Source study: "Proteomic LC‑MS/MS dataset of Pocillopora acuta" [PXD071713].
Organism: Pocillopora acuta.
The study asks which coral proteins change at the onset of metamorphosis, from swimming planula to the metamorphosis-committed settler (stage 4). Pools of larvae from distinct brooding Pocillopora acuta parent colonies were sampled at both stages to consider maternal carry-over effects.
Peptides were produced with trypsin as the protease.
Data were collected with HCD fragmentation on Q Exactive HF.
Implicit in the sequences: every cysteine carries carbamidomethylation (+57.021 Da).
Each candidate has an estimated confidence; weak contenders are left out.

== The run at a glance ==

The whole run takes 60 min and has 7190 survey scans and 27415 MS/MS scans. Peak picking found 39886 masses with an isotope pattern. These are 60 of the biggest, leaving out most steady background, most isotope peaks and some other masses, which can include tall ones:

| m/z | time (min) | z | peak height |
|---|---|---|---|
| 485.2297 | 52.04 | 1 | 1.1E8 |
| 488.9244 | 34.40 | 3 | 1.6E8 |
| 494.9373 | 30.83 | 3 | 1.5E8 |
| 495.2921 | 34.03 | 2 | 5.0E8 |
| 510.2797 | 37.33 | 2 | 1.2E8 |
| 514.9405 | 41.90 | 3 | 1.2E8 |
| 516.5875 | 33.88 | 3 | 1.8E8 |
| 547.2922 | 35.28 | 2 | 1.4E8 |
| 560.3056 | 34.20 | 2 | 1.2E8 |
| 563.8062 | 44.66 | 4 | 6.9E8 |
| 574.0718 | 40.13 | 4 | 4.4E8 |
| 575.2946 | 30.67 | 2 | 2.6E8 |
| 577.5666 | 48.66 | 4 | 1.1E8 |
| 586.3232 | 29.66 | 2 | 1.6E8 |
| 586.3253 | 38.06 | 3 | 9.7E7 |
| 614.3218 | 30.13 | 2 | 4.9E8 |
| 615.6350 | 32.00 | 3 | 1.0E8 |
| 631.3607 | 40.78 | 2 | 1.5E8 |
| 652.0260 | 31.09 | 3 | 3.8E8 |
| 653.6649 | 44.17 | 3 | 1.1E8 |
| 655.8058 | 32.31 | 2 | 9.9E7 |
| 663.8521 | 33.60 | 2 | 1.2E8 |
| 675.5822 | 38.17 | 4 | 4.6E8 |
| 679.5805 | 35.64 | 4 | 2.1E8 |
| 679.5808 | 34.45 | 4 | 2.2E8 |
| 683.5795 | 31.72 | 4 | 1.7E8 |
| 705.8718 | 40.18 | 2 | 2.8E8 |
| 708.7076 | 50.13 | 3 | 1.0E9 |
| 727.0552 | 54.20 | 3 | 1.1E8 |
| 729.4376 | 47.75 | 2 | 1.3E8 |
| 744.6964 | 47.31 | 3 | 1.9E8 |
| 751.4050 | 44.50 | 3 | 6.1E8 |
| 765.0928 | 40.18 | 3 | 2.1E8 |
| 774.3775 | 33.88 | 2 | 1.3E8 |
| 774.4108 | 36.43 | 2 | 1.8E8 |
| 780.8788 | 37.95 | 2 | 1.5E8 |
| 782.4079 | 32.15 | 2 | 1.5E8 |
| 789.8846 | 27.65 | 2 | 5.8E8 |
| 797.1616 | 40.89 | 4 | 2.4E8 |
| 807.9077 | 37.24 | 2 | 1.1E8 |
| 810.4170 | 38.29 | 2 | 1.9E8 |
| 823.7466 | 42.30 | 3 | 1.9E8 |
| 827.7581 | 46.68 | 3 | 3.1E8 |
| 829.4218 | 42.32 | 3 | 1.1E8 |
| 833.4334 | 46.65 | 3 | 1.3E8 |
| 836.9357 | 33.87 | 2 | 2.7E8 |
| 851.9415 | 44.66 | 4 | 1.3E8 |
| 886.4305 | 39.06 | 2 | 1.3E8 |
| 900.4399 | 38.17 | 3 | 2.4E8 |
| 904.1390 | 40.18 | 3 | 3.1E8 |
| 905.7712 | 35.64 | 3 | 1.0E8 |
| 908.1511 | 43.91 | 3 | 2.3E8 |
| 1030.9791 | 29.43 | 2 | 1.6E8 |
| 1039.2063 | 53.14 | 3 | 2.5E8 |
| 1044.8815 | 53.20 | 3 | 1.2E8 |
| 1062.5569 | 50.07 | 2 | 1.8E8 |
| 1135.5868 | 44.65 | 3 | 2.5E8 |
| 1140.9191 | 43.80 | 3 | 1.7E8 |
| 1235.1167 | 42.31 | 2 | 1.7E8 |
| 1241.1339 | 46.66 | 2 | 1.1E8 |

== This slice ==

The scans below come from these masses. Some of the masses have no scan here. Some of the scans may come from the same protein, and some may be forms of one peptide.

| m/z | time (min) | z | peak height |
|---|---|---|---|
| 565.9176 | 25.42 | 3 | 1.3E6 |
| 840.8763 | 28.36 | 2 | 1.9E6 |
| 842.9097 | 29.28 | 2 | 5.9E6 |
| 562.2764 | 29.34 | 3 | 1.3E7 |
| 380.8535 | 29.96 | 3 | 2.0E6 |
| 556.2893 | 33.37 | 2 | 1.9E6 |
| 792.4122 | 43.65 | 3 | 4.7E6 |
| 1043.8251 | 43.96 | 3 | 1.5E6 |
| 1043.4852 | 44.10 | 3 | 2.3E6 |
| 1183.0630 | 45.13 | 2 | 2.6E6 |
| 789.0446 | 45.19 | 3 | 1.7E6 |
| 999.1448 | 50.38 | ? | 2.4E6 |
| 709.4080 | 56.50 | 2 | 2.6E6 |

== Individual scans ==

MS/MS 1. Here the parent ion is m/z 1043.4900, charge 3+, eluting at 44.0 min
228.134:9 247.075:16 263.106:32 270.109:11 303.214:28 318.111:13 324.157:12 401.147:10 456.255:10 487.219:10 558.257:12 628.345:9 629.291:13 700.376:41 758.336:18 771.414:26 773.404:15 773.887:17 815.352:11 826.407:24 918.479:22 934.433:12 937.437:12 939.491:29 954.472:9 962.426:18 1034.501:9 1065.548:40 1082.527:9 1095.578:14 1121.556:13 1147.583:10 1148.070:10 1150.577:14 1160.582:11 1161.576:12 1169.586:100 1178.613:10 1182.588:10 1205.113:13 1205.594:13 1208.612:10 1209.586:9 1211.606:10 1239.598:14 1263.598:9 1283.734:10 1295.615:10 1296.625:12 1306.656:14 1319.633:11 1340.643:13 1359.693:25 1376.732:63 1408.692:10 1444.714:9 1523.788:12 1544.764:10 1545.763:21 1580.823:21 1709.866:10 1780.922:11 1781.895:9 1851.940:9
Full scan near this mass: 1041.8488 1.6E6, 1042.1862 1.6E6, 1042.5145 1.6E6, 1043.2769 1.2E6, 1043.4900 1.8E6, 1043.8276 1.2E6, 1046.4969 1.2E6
Call: MDATANDAPPEYAAEGFPTIFFAPANDKR at M+1, high
Protein: Protein disulfide-isomerase (pdam_00008148, A0A3M6TC53, Pocillopora damicornis)
Ions assigned:
247.075	b(2)
303.214	y(2)
318.111	b(3)
324.157	int. PPE
401.147	b(4)-H2O
487.219	int. PPEY
558.257	int. PPEYA
629.291	int. PPEYAA
700.376	y(6)
771.414	y(7)
918.479	y(8)
1065.548	y(9)
1160.582	y(21)-H2O²⁺
1169.586	y(21)²⁺
1319.633	y(24)²⁺
1376.732	y(12)
1523.788	y(13)
1580.823	y(14)
1709.866	y(15)
1851.940	y(17)

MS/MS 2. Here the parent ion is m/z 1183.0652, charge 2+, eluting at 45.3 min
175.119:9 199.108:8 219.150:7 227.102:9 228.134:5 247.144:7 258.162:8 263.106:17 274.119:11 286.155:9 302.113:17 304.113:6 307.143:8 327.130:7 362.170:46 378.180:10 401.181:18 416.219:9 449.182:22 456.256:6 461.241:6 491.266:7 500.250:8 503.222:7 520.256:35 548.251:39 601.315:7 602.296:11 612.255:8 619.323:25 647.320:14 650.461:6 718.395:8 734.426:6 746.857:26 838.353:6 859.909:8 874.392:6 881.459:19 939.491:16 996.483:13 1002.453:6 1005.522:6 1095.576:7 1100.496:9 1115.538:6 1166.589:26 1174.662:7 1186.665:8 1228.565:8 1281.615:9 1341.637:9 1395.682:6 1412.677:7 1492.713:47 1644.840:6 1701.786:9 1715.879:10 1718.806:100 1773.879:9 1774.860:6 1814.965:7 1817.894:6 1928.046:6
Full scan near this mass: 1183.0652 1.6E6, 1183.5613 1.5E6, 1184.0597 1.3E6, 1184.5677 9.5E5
Call: VFDWVPEPNDGLDYVQLACK, high
Protein: Sodium/potassium-transporting ATPase subunit beta (pdam_00001774, A0A3M6TNE4, Pocillopora damicornis)
Ions assigned:
199.108	int. PE-CO
219.150	a(2)
227.102	int. PE
228.134	int. VQ
247.144	b(2)
258.162	int. WV-CO
274.119	int. DW-CO
286.155	int. WV
302.113	int. DW
307.143	y(2)
327.130	int. PND
362.170	b(3)
378.180	y(3)
401.181	int. DWV
449.182	int. FDW
491.266	y(4)
520.256	a(4)
548.251	b(4)
602.296	y(5)-NH3
619.323	y(5)
647.320	b(5)
718.395	y(6)
746.857	y(13)²⁺
859.909	y(15)²⁺
881.459	y(7)
996.483	y(8)
1166.589	y(10)
1281.615	y(11)
1492.713	y(13)
1701.786	y(15)-NH3
1718.806	y(15)
1817.894	y(16)

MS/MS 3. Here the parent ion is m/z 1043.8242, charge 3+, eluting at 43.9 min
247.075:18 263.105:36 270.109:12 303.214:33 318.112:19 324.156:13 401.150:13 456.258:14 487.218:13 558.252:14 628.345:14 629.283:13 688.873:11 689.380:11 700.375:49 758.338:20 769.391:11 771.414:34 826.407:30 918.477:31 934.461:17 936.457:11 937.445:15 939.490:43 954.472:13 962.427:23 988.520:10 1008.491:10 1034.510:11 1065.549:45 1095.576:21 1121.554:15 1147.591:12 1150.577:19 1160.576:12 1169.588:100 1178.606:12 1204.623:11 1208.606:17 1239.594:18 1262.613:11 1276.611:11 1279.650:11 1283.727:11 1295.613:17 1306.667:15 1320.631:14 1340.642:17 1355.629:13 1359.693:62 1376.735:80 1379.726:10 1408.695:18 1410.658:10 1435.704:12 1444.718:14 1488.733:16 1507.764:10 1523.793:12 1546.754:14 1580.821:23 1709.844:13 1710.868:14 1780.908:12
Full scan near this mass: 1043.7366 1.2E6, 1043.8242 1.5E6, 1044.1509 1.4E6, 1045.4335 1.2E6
Call: MDATANDAPPEYAAEGFPTIFFAPANDKR at M+2, fairly high; or MDATAN(deam)DAPPEYAAEGFPTIFFAPANDKR at M+1, very low
The extra dalton could be deamidation or an isotope peak.
Protein: Protein disulfide-isomerase (pdam_00008148, A0A3M6TC53, Pocillopora damicornis)
Ions assigned, taking the likeliest candidate:
247.075	b(2)
303.214	y(2)
318.112	b(3)
324.156	int. PPE
401.150	b(4)-H2O
487.218	int. PPEY
688.873	y(12)²⁺
689.380	y(12)²⁺ M+1
700.375	y(6)
771.414	y(7)
918.477	y(8)
1065.549	y(9)
1160.576	y(21)-H2O²⁺
1169.588	y(21)²⁺
1262.613	y(23)²⁺
1359.693	y(12)-NH3
1376.735	y(12)
1523.793	y(13)
1580.821	y(14)
1780.908	y(16)

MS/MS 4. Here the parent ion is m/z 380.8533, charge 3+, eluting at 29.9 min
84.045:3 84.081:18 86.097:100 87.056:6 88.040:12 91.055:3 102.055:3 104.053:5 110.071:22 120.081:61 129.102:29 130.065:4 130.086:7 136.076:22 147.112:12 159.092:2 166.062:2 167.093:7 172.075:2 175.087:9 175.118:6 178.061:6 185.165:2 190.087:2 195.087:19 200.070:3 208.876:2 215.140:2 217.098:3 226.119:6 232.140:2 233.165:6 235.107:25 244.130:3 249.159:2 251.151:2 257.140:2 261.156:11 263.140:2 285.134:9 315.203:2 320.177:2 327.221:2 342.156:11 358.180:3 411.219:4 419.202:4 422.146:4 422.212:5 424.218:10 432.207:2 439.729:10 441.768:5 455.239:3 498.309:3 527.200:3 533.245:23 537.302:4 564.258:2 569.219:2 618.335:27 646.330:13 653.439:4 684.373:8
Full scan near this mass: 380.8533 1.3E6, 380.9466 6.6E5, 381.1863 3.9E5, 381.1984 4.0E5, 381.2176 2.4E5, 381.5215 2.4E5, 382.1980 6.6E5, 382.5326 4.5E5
Call: DFGHFLYNK, high
Protein: Sodium/potassium-transporting ATPase subunit beta (pdam_00001774, A0A3M6TNE4, Pocillopora damicornis)
Ions assigned:
84.081	Imm-K-NH3
86.097	Imm-L/I
87.056	Imm-N
88.040	a(1)
110.071	Imm-H
120.081	Imm-F
129.102	y(1)-H2O
130.086	y(1)-NH3
136.076	Imm-Y
147.112	y(1)
167.093	int. GH-CO
195.087	int. GH
235.107	a(2)
244.130	y(2)-NH3
257.140	int. HF-CO
261.156	y(2)
285.134	int. HF
342.156	int. FGH
411.219	y(6)²⁺
424.218	y(3)
439.729	y(7)²⁺
455.239	int. GHFL
537.302	y(4)
684.373	y(5)

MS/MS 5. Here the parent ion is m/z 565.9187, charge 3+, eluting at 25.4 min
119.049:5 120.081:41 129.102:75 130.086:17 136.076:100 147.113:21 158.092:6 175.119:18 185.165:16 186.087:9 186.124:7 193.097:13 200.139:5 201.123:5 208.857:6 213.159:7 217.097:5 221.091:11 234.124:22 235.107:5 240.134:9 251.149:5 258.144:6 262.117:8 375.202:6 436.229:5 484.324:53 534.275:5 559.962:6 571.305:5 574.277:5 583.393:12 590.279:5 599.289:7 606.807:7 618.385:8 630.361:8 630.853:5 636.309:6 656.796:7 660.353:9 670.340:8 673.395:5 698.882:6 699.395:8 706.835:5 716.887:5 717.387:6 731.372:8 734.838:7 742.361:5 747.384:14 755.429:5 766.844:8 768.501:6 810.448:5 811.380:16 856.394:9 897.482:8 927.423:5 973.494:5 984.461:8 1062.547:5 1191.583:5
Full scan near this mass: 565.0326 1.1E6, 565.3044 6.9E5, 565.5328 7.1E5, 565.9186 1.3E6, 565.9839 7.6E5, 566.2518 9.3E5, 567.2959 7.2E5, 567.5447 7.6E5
Call: YGYDEEKPCIFM(ox)K, high
Protein: Sodium/potassium-transporting ATPase subunit beta (pdam_00001774, A0A3M6TNE4, Pocillopora damicornis)
Ions assigned:
120.081	Imm-F
129.102	y(1)-H2O
130.086	y(1)-NH3
136.076	Imm-Y
147.113	y(1)
193.097	a(2)
221.091	b(2)
590.279	y(9)-H2O²⁺
599.289	y(9)²⁺
656.796	y(10)²⁺
734.838	y(12)-CH4SO²⁺
747.384	y(6)-CH4SO
766.844	y(12)²⁺
811.380	y(6)
Probable second peptide in the scan: NALHYAADAGKVPIVR/3 at m/z 565.65, with y(1) 175.119, b(2) 186.087, b(4) 436.229, y(4) 484.324, y(5) 583.393, b(8) 856.394

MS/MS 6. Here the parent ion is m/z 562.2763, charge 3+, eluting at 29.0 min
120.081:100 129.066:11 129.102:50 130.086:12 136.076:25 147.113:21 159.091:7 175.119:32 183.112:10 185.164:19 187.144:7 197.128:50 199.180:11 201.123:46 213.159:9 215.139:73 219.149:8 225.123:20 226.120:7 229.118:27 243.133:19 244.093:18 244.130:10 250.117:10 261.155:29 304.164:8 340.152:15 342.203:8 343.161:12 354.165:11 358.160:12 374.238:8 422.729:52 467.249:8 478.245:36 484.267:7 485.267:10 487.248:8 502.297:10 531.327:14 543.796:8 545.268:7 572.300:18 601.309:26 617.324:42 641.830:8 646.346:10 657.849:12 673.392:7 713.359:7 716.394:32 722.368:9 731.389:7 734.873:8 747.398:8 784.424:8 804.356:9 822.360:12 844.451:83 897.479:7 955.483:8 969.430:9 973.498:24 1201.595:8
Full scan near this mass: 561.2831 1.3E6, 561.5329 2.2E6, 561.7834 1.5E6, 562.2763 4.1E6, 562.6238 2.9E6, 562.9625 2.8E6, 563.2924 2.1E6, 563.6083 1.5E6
Call: NYKDVDSFVDQINK, high
Protein: Sodium/potassium-transporting ATPase subunit beta (pdam_00001774, A0A3M6TNE4, Pocillopora damicornis)
Ions assigned:
120.081	Imm-F
129.102	y(1)-H2O
130.086	y(1)-NH3
136.076	Imm-Y
147.113	y(1)
244.130	y(2)-NH3
250.117	a(2)
261.155	y(2)
343.161	int. VDQ
374.238	y(3)
485.267	y(4)-NH3
502.297	y(4)
617.324	y(5)
716.394	y(6)
804.356	b(7)-H2O
822.360	b(7)
969.430	b(8)
Probable second peptide in the scan: EIEIDIEPTDKVER/3 at m/z 562.63, with y(1) 175.119, b(2) 243.133, y(2) 304.164, y(4) 531.327, y(5) 646.346, y(6) 747.398, y(7) 844.451, y(8) 973.498, y(10) 1201.595

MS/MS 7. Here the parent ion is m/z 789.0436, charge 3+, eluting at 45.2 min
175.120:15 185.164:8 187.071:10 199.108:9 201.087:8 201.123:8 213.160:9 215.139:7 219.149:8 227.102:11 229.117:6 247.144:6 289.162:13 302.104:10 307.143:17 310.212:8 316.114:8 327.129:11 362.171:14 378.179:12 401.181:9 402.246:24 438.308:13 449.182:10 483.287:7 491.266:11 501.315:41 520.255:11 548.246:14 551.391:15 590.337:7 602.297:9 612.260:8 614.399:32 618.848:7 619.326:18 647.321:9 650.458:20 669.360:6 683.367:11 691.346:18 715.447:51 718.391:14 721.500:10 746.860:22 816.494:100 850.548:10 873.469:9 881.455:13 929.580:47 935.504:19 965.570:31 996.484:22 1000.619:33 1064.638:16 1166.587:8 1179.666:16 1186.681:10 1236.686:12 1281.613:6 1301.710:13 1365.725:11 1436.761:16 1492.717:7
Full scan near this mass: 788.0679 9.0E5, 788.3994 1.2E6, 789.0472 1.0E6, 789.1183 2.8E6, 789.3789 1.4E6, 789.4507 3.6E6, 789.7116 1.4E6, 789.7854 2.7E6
The same neutral mass as scan 2, in a different charge state and at about the same time. Shared peaks include that scan's y(5), y(6), y(7), y(8), y(10), y(11), y(13) and y(13)²⁺.
Call: VFDWVPEPNDGLDYVQLACK, high
Protein: Sodium/potassium-transporting ATPase subunit beta (pdam_00001774, A0A3M6TNE4, Pocillopora damicornis)
Ions assigned:
219.149	a(2)
247.144	b(2)
307.143	y(2)
327.129	int. PND
362.171	b(3)
378.179	y(3)
401.181	int. DWV
449.182	int. FDW
491.266	y(4)
520.255	a(4)
548.246	b(4)
602.297	y(5)-NH3
612.260	int. PNDGLD
619.326	y(5)
647.321	b(5)
718.391	y(6)
746.860	y(13)²⁺
881.455	y(7)
996.484	y(8)
1166.587	y(10)
1281.613	y(11)
1492.717	y(13)

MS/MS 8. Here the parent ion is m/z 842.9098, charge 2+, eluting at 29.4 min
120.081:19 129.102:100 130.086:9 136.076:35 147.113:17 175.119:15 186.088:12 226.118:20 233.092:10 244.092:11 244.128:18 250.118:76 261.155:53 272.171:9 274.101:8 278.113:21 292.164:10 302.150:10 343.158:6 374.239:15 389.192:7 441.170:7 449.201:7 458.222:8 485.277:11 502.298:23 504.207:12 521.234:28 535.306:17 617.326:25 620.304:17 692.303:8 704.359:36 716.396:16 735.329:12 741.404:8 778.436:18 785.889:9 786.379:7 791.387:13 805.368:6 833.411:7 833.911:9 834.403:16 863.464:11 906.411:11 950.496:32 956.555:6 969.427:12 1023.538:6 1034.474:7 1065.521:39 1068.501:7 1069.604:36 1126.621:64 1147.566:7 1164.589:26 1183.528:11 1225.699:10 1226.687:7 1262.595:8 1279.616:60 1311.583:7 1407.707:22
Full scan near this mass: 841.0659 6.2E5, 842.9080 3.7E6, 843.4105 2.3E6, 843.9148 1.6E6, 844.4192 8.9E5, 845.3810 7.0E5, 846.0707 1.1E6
Same neutral mass as scan 6, in a different charge state and at about the same time. Shared peaks include that scan's b(8), y(1), y(2), y(3), y(4), y(5) and y(6).
Call: NYKDVDSFVDQINK, high
Protein: Sodium/potassium-transporting ATPase subunit beta (pdam_00001774, A0A3M6TNE4, Pocillopora damicornis)
Ions assigned:
120.081	Imm-F
129.102	y(1)-H2O
130.086	y(1)-NH3
136.076	Imm-Y
147.113	y(1)
244.092	int. DQ
244.128	y(2)-NH3
250.118	a(2)
261.155	y(2)
278.113	b(2)
292.164	int. YK
374.239	y(3)
449.201	int. VDSF
458.222	int. KDVD
485.277	y(4)-NH3
502.298	y(4)
504.207	b(4)-NH3
521.234	b(4)
617.326	y(5)
620.304	b(5)
704.359	y(12)²⁺
716.396	y(6)
735.329	b(6)
785.889	y(13)²⁺
833.911	precursor-H2O²⁺
834.403	precursor-NH3²⁺
863.464	y(7)
950.496	y(8)
969.427	b(8)
1065.521	y(9)
1068.501	b(9)
1147.566	y(10)-NH3
1164.589	y(10)
1183.528	b(10)
1262.595	y(11)-NH3
1279.616	y(11)
1311.583	b(11)
1407.707	y(12)

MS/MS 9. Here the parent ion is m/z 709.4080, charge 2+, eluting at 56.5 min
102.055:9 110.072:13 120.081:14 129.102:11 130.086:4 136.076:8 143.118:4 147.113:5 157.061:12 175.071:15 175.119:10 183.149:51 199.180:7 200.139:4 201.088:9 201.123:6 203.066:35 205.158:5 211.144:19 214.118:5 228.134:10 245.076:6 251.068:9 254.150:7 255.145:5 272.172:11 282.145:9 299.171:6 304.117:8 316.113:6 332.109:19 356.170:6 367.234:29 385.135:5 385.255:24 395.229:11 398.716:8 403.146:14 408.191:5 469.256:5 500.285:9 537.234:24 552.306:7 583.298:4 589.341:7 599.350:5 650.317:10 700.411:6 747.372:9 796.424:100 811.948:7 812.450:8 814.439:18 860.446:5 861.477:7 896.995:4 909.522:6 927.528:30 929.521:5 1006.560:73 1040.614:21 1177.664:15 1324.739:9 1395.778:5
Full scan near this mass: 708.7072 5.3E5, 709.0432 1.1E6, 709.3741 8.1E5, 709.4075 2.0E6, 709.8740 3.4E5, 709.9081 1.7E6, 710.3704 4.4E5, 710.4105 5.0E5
Call: QGLIPIPFYEIK, high
Protein: Sodium/potassium-transporting ATPase subunit beta (pdam_00001774, A0A3M6TNE4, Pocillopora damicornis)
Ions assigned:
102.055	Imm-E
120.081	Imm-F
129.102	y(1)-H2O
130.086	y(1)-NH3
136.076	Imm-Y
147.113	y(1)
282.145	b(3)-NH3
299.171	b(3)
395.229	b(4)-NH3
398.716	y(6)²⁺
408.191	int. PFY
537.234	int. PFYE
552.306	y(4)
650.317	int. PFYEI
747.372	int. PIPFYE
796.424	y(6)
1006.560	y(8)
Probable second peptide in the scan: SDEAVNLAFHILNTVDIPR/3 at m/z 708.71, with y(1) 175.119, b(2) 203.066, y(2) 272.172, b(3) 332.109, y(3) 385.255, b(4) 403.146, y(4) 500.285, y(5) 599.350, y(7) 814.439, y(8) 927.528, y(9) 1040.614, y(10) 1177.664, y(11) 1324.739, y(12) 1395.778

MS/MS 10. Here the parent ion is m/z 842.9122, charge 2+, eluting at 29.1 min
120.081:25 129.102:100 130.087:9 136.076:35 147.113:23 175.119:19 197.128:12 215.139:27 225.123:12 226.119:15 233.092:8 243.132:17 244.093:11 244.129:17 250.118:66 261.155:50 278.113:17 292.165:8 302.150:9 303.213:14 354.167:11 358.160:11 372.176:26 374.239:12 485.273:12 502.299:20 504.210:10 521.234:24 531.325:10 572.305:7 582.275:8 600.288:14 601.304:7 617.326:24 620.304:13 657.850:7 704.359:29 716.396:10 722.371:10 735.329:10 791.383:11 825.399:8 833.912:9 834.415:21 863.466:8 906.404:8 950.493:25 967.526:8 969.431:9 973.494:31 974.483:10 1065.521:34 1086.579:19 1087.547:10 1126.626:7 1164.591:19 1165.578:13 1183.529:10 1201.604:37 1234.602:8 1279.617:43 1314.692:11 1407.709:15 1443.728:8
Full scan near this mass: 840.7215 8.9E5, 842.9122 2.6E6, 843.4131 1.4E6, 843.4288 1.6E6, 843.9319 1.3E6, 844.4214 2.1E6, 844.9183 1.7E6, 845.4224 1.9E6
Same neutral mass as scan 6, at another charge and at about the same time. Recurring here: that scan's b(8), y(1), y(2), y(3), y(4), y(5) and y(6).
Call: NYKDVDSFVDQINK, high
Protein: Sodium/potassium-transporting ATPase subunit beta (pdam_00001774, A0A3M6TNE4, Pocillopora damicornis)
Ions assigned:
120.081	Imm-F
129.102	y(1)-H2O
130.087	y(1)-NH3
136.076	Imm-Y
147.113	y(1)
244.093	int. DQ
244.129	y(2)-NH3
250.118	a(2)
261.155	y(2)
278.113	b(2)
292.165	int. YK
374.239	y(3)
485.273	y(4)-NH3
502.299	y(4)
504.210	b(4)-NH3
521.234	b(4)
617.326	y(5)
620.304	b(5)
704.359	y(12)²⁺
716.396	y(6)
735.329	b(6)
833.912	precursor-H2O²⁺
863.466	y(7)
950.493	y(8)
969.431	b(8)
1065.521	y(9)
1164.591	y(10)
1183.529	b(10)
1279.617	y(11)
1407.709	y(12)
Probable second peptide in the scan: EIEIDIEPTDKVER/2 at m/z 843.43, with y(1) 175.119, b(2) 243.132, b(3) 372.176, y(4) 531.325, b(5) 600.288, y(8) 973.494, y(9) 1086.579, y(10) 1201.604, y(11) 1314.692, y(12) 1443.728

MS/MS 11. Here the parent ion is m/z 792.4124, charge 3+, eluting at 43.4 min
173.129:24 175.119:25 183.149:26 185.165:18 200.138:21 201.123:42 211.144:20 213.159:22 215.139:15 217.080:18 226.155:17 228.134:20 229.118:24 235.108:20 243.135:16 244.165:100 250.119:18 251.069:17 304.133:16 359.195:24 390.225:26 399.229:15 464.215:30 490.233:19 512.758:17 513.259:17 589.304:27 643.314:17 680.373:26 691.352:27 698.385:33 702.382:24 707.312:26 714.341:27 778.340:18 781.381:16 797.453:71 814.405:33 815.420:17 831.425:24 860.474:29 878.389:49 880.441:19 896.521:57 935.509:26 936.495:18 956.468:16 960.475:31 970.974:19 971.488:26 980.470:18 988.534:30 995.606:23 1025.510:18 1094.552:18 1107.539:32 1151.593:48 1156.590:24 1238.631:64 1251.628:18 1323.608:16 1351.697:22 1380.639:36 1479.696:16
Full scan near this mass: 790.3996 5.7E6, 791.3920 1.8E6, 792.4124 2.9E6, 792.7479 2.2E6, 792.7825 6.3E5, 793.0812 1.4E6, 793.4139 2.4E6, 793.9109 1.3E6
Call: KNTGPVTVVVGDTFEEIVMDPK, high
Protein: Protein disulfide-isomerase (pdam_00008148, A0A3M6TC53, Pocillopora damicornis)
Ions assigned:
226.155	y(2)-H2O
244.165	y(2)
359.195	y(3)
390.225	b(8)-H2O²⁺
399.229	b(8)²⁺
490.233	y(4)
589.304	y(5)
680.373	b(7)-H2O
698.385	b(7)
702.382	y(6)
781.381	y(14)-NH3²⁺
797.453	b(8)
814.405	y(7)-NH3
831.425	y(7)
896.521	b(9)
960.475	y(8)
995.606	b(10)
1107.539	y(9)
1323.608	y(11)
1380.639	y(12)
1479.696	y(13)

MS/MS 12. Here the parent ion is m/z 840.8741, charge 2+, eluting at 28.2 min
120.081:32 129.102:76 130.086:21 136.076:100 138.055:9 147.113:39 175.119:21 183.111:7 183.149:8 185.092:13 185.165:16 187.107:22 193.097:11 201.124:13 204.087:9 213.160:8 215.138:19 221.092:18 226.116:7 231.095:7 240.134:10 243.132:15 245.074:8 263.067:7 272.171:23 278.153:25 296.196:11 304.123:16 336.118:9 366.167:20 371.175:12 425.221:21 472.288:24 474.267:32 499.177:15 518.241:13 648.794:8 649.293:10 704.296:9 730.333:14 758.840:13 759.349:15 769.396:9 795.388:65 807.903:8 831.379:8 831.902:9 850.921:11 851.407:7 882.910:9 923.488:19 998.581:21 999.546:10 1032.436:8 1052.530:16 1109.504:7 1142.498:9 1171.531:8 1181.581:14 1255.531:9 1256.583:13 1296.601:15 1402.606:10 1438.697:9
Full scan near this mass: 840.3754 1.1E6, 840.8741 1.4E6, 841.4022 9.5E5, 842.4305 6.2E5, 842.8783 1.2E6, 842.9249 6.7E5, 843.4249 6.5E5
Call: YGYDEEKPCIFMK at M+1, high
Protein: Sodium/potassium-transporting ATPase subunit beta (pdam_00001774, A0A3M6TNE4, Pocillopora damicornis)
Ions assigned:
120.081	Imm-F
129.102	y(1)-H2O
130.086	y(1)-NH3
136.076	Imm-Y
147.113	y(1)
193.097	a(2)
221.092	b(2)
278.153	y(2)
336.118	int. GYD
371.175	int. PCI
425.221	y(3)
499.177	b(4)
518.241	int. PCIF
648.794	y(10)²⁺
649.293	y(10)²⁺ M+1
730.333	y(11)²⁺
758.840	y(12)²⁺
795.388	y(6)
831.379	precursor-H2O²⁺
923.488	y(7)
1052.530	y(8)
1181.581	y(9)
1255.531	b(10)
1296.601	y(10)
1402.606	b(11)

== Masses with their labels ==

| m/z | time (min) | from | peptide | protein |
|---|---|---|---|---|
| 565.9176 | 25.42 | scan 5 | YGYDEEKPCIFM(ox)K | Sodium/potassium-transporting ATPase subunit beta (A0A3M6TNE4) |
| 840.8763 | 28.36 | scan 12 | YGYDEEKPCIFMK at M+1 | Sodium/potassium-transporting ATPase subunit beta (A0A3M6TNE4) |
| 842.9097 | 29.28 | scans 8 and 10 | NYKDVDSFVDQINK | Sodium/potassium-transporting ATPase subunit beta (A0A3M6TNE4) |
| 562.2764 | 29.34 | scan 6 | NYKDVDSFVDQINK | Sodium/potassium-transporting ATPase subunit beta (A0A3M6TNE4) |
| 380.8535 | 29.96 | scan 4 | DFGHFLYNK | Sodium/potassium-transporting ATPase subunit beta (A0A3M6TNE4) |
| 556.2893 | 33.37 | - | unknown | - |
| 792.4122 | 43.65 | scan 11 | KNTGPVTVVVGDTFEEIVMDPK | Protein disulfide-isomerase (A0A3M6TC53) |
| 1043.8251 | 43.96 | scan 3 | MDATANDAPPEYAAEGFPTIFFAPANDKR at M+2 | Protein disulfide-isomerase (A0A3M6TC53) |
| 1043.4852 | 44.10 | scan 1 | MDATANDAPPEYAAEGFPTIFFAPANDKR at M+1 | Protein disulfide-isomerase (A0A3M6TC53) |
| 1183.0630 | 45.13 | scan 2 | VFDWVPEPNDGLDYVQLACK | Sodium/potassium-transporting ATPase subunit beta (A0A3M6TNE4) |
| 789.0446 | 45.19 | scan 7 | VFDWVPEPNDGLDYVQLACK | Sodium/potassium-transporting ATPase subunit beta (A0A3M6TNE4) |
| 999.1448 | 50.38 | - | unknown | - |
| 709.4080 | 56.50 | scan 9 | QGLIPIPFYEIK | Sodium/potassium-transporting ATPase subunit beta (A0A3M6TNE4) |

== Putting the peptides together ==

- Scans 1, 3 and 11: 2 peptides of Protein disulfide-isomerase (pdam_00008148, A0A3M6TC53, Pocillopora damicornis). These scans cover residues 528-549 and 589-617 of its 651 residues.
- Scans 2, 4, 5, 6, 7, 8, 9, 10 and 12: 5 peptides of Sodium/potassium-transporting ATPase subunit beta (pdam_00001774, A0A3M6TNE4, Pocillopora damicornis). These scans cover residues 23-31, 94-119, 167-179 and 183-202 of its 284 residues.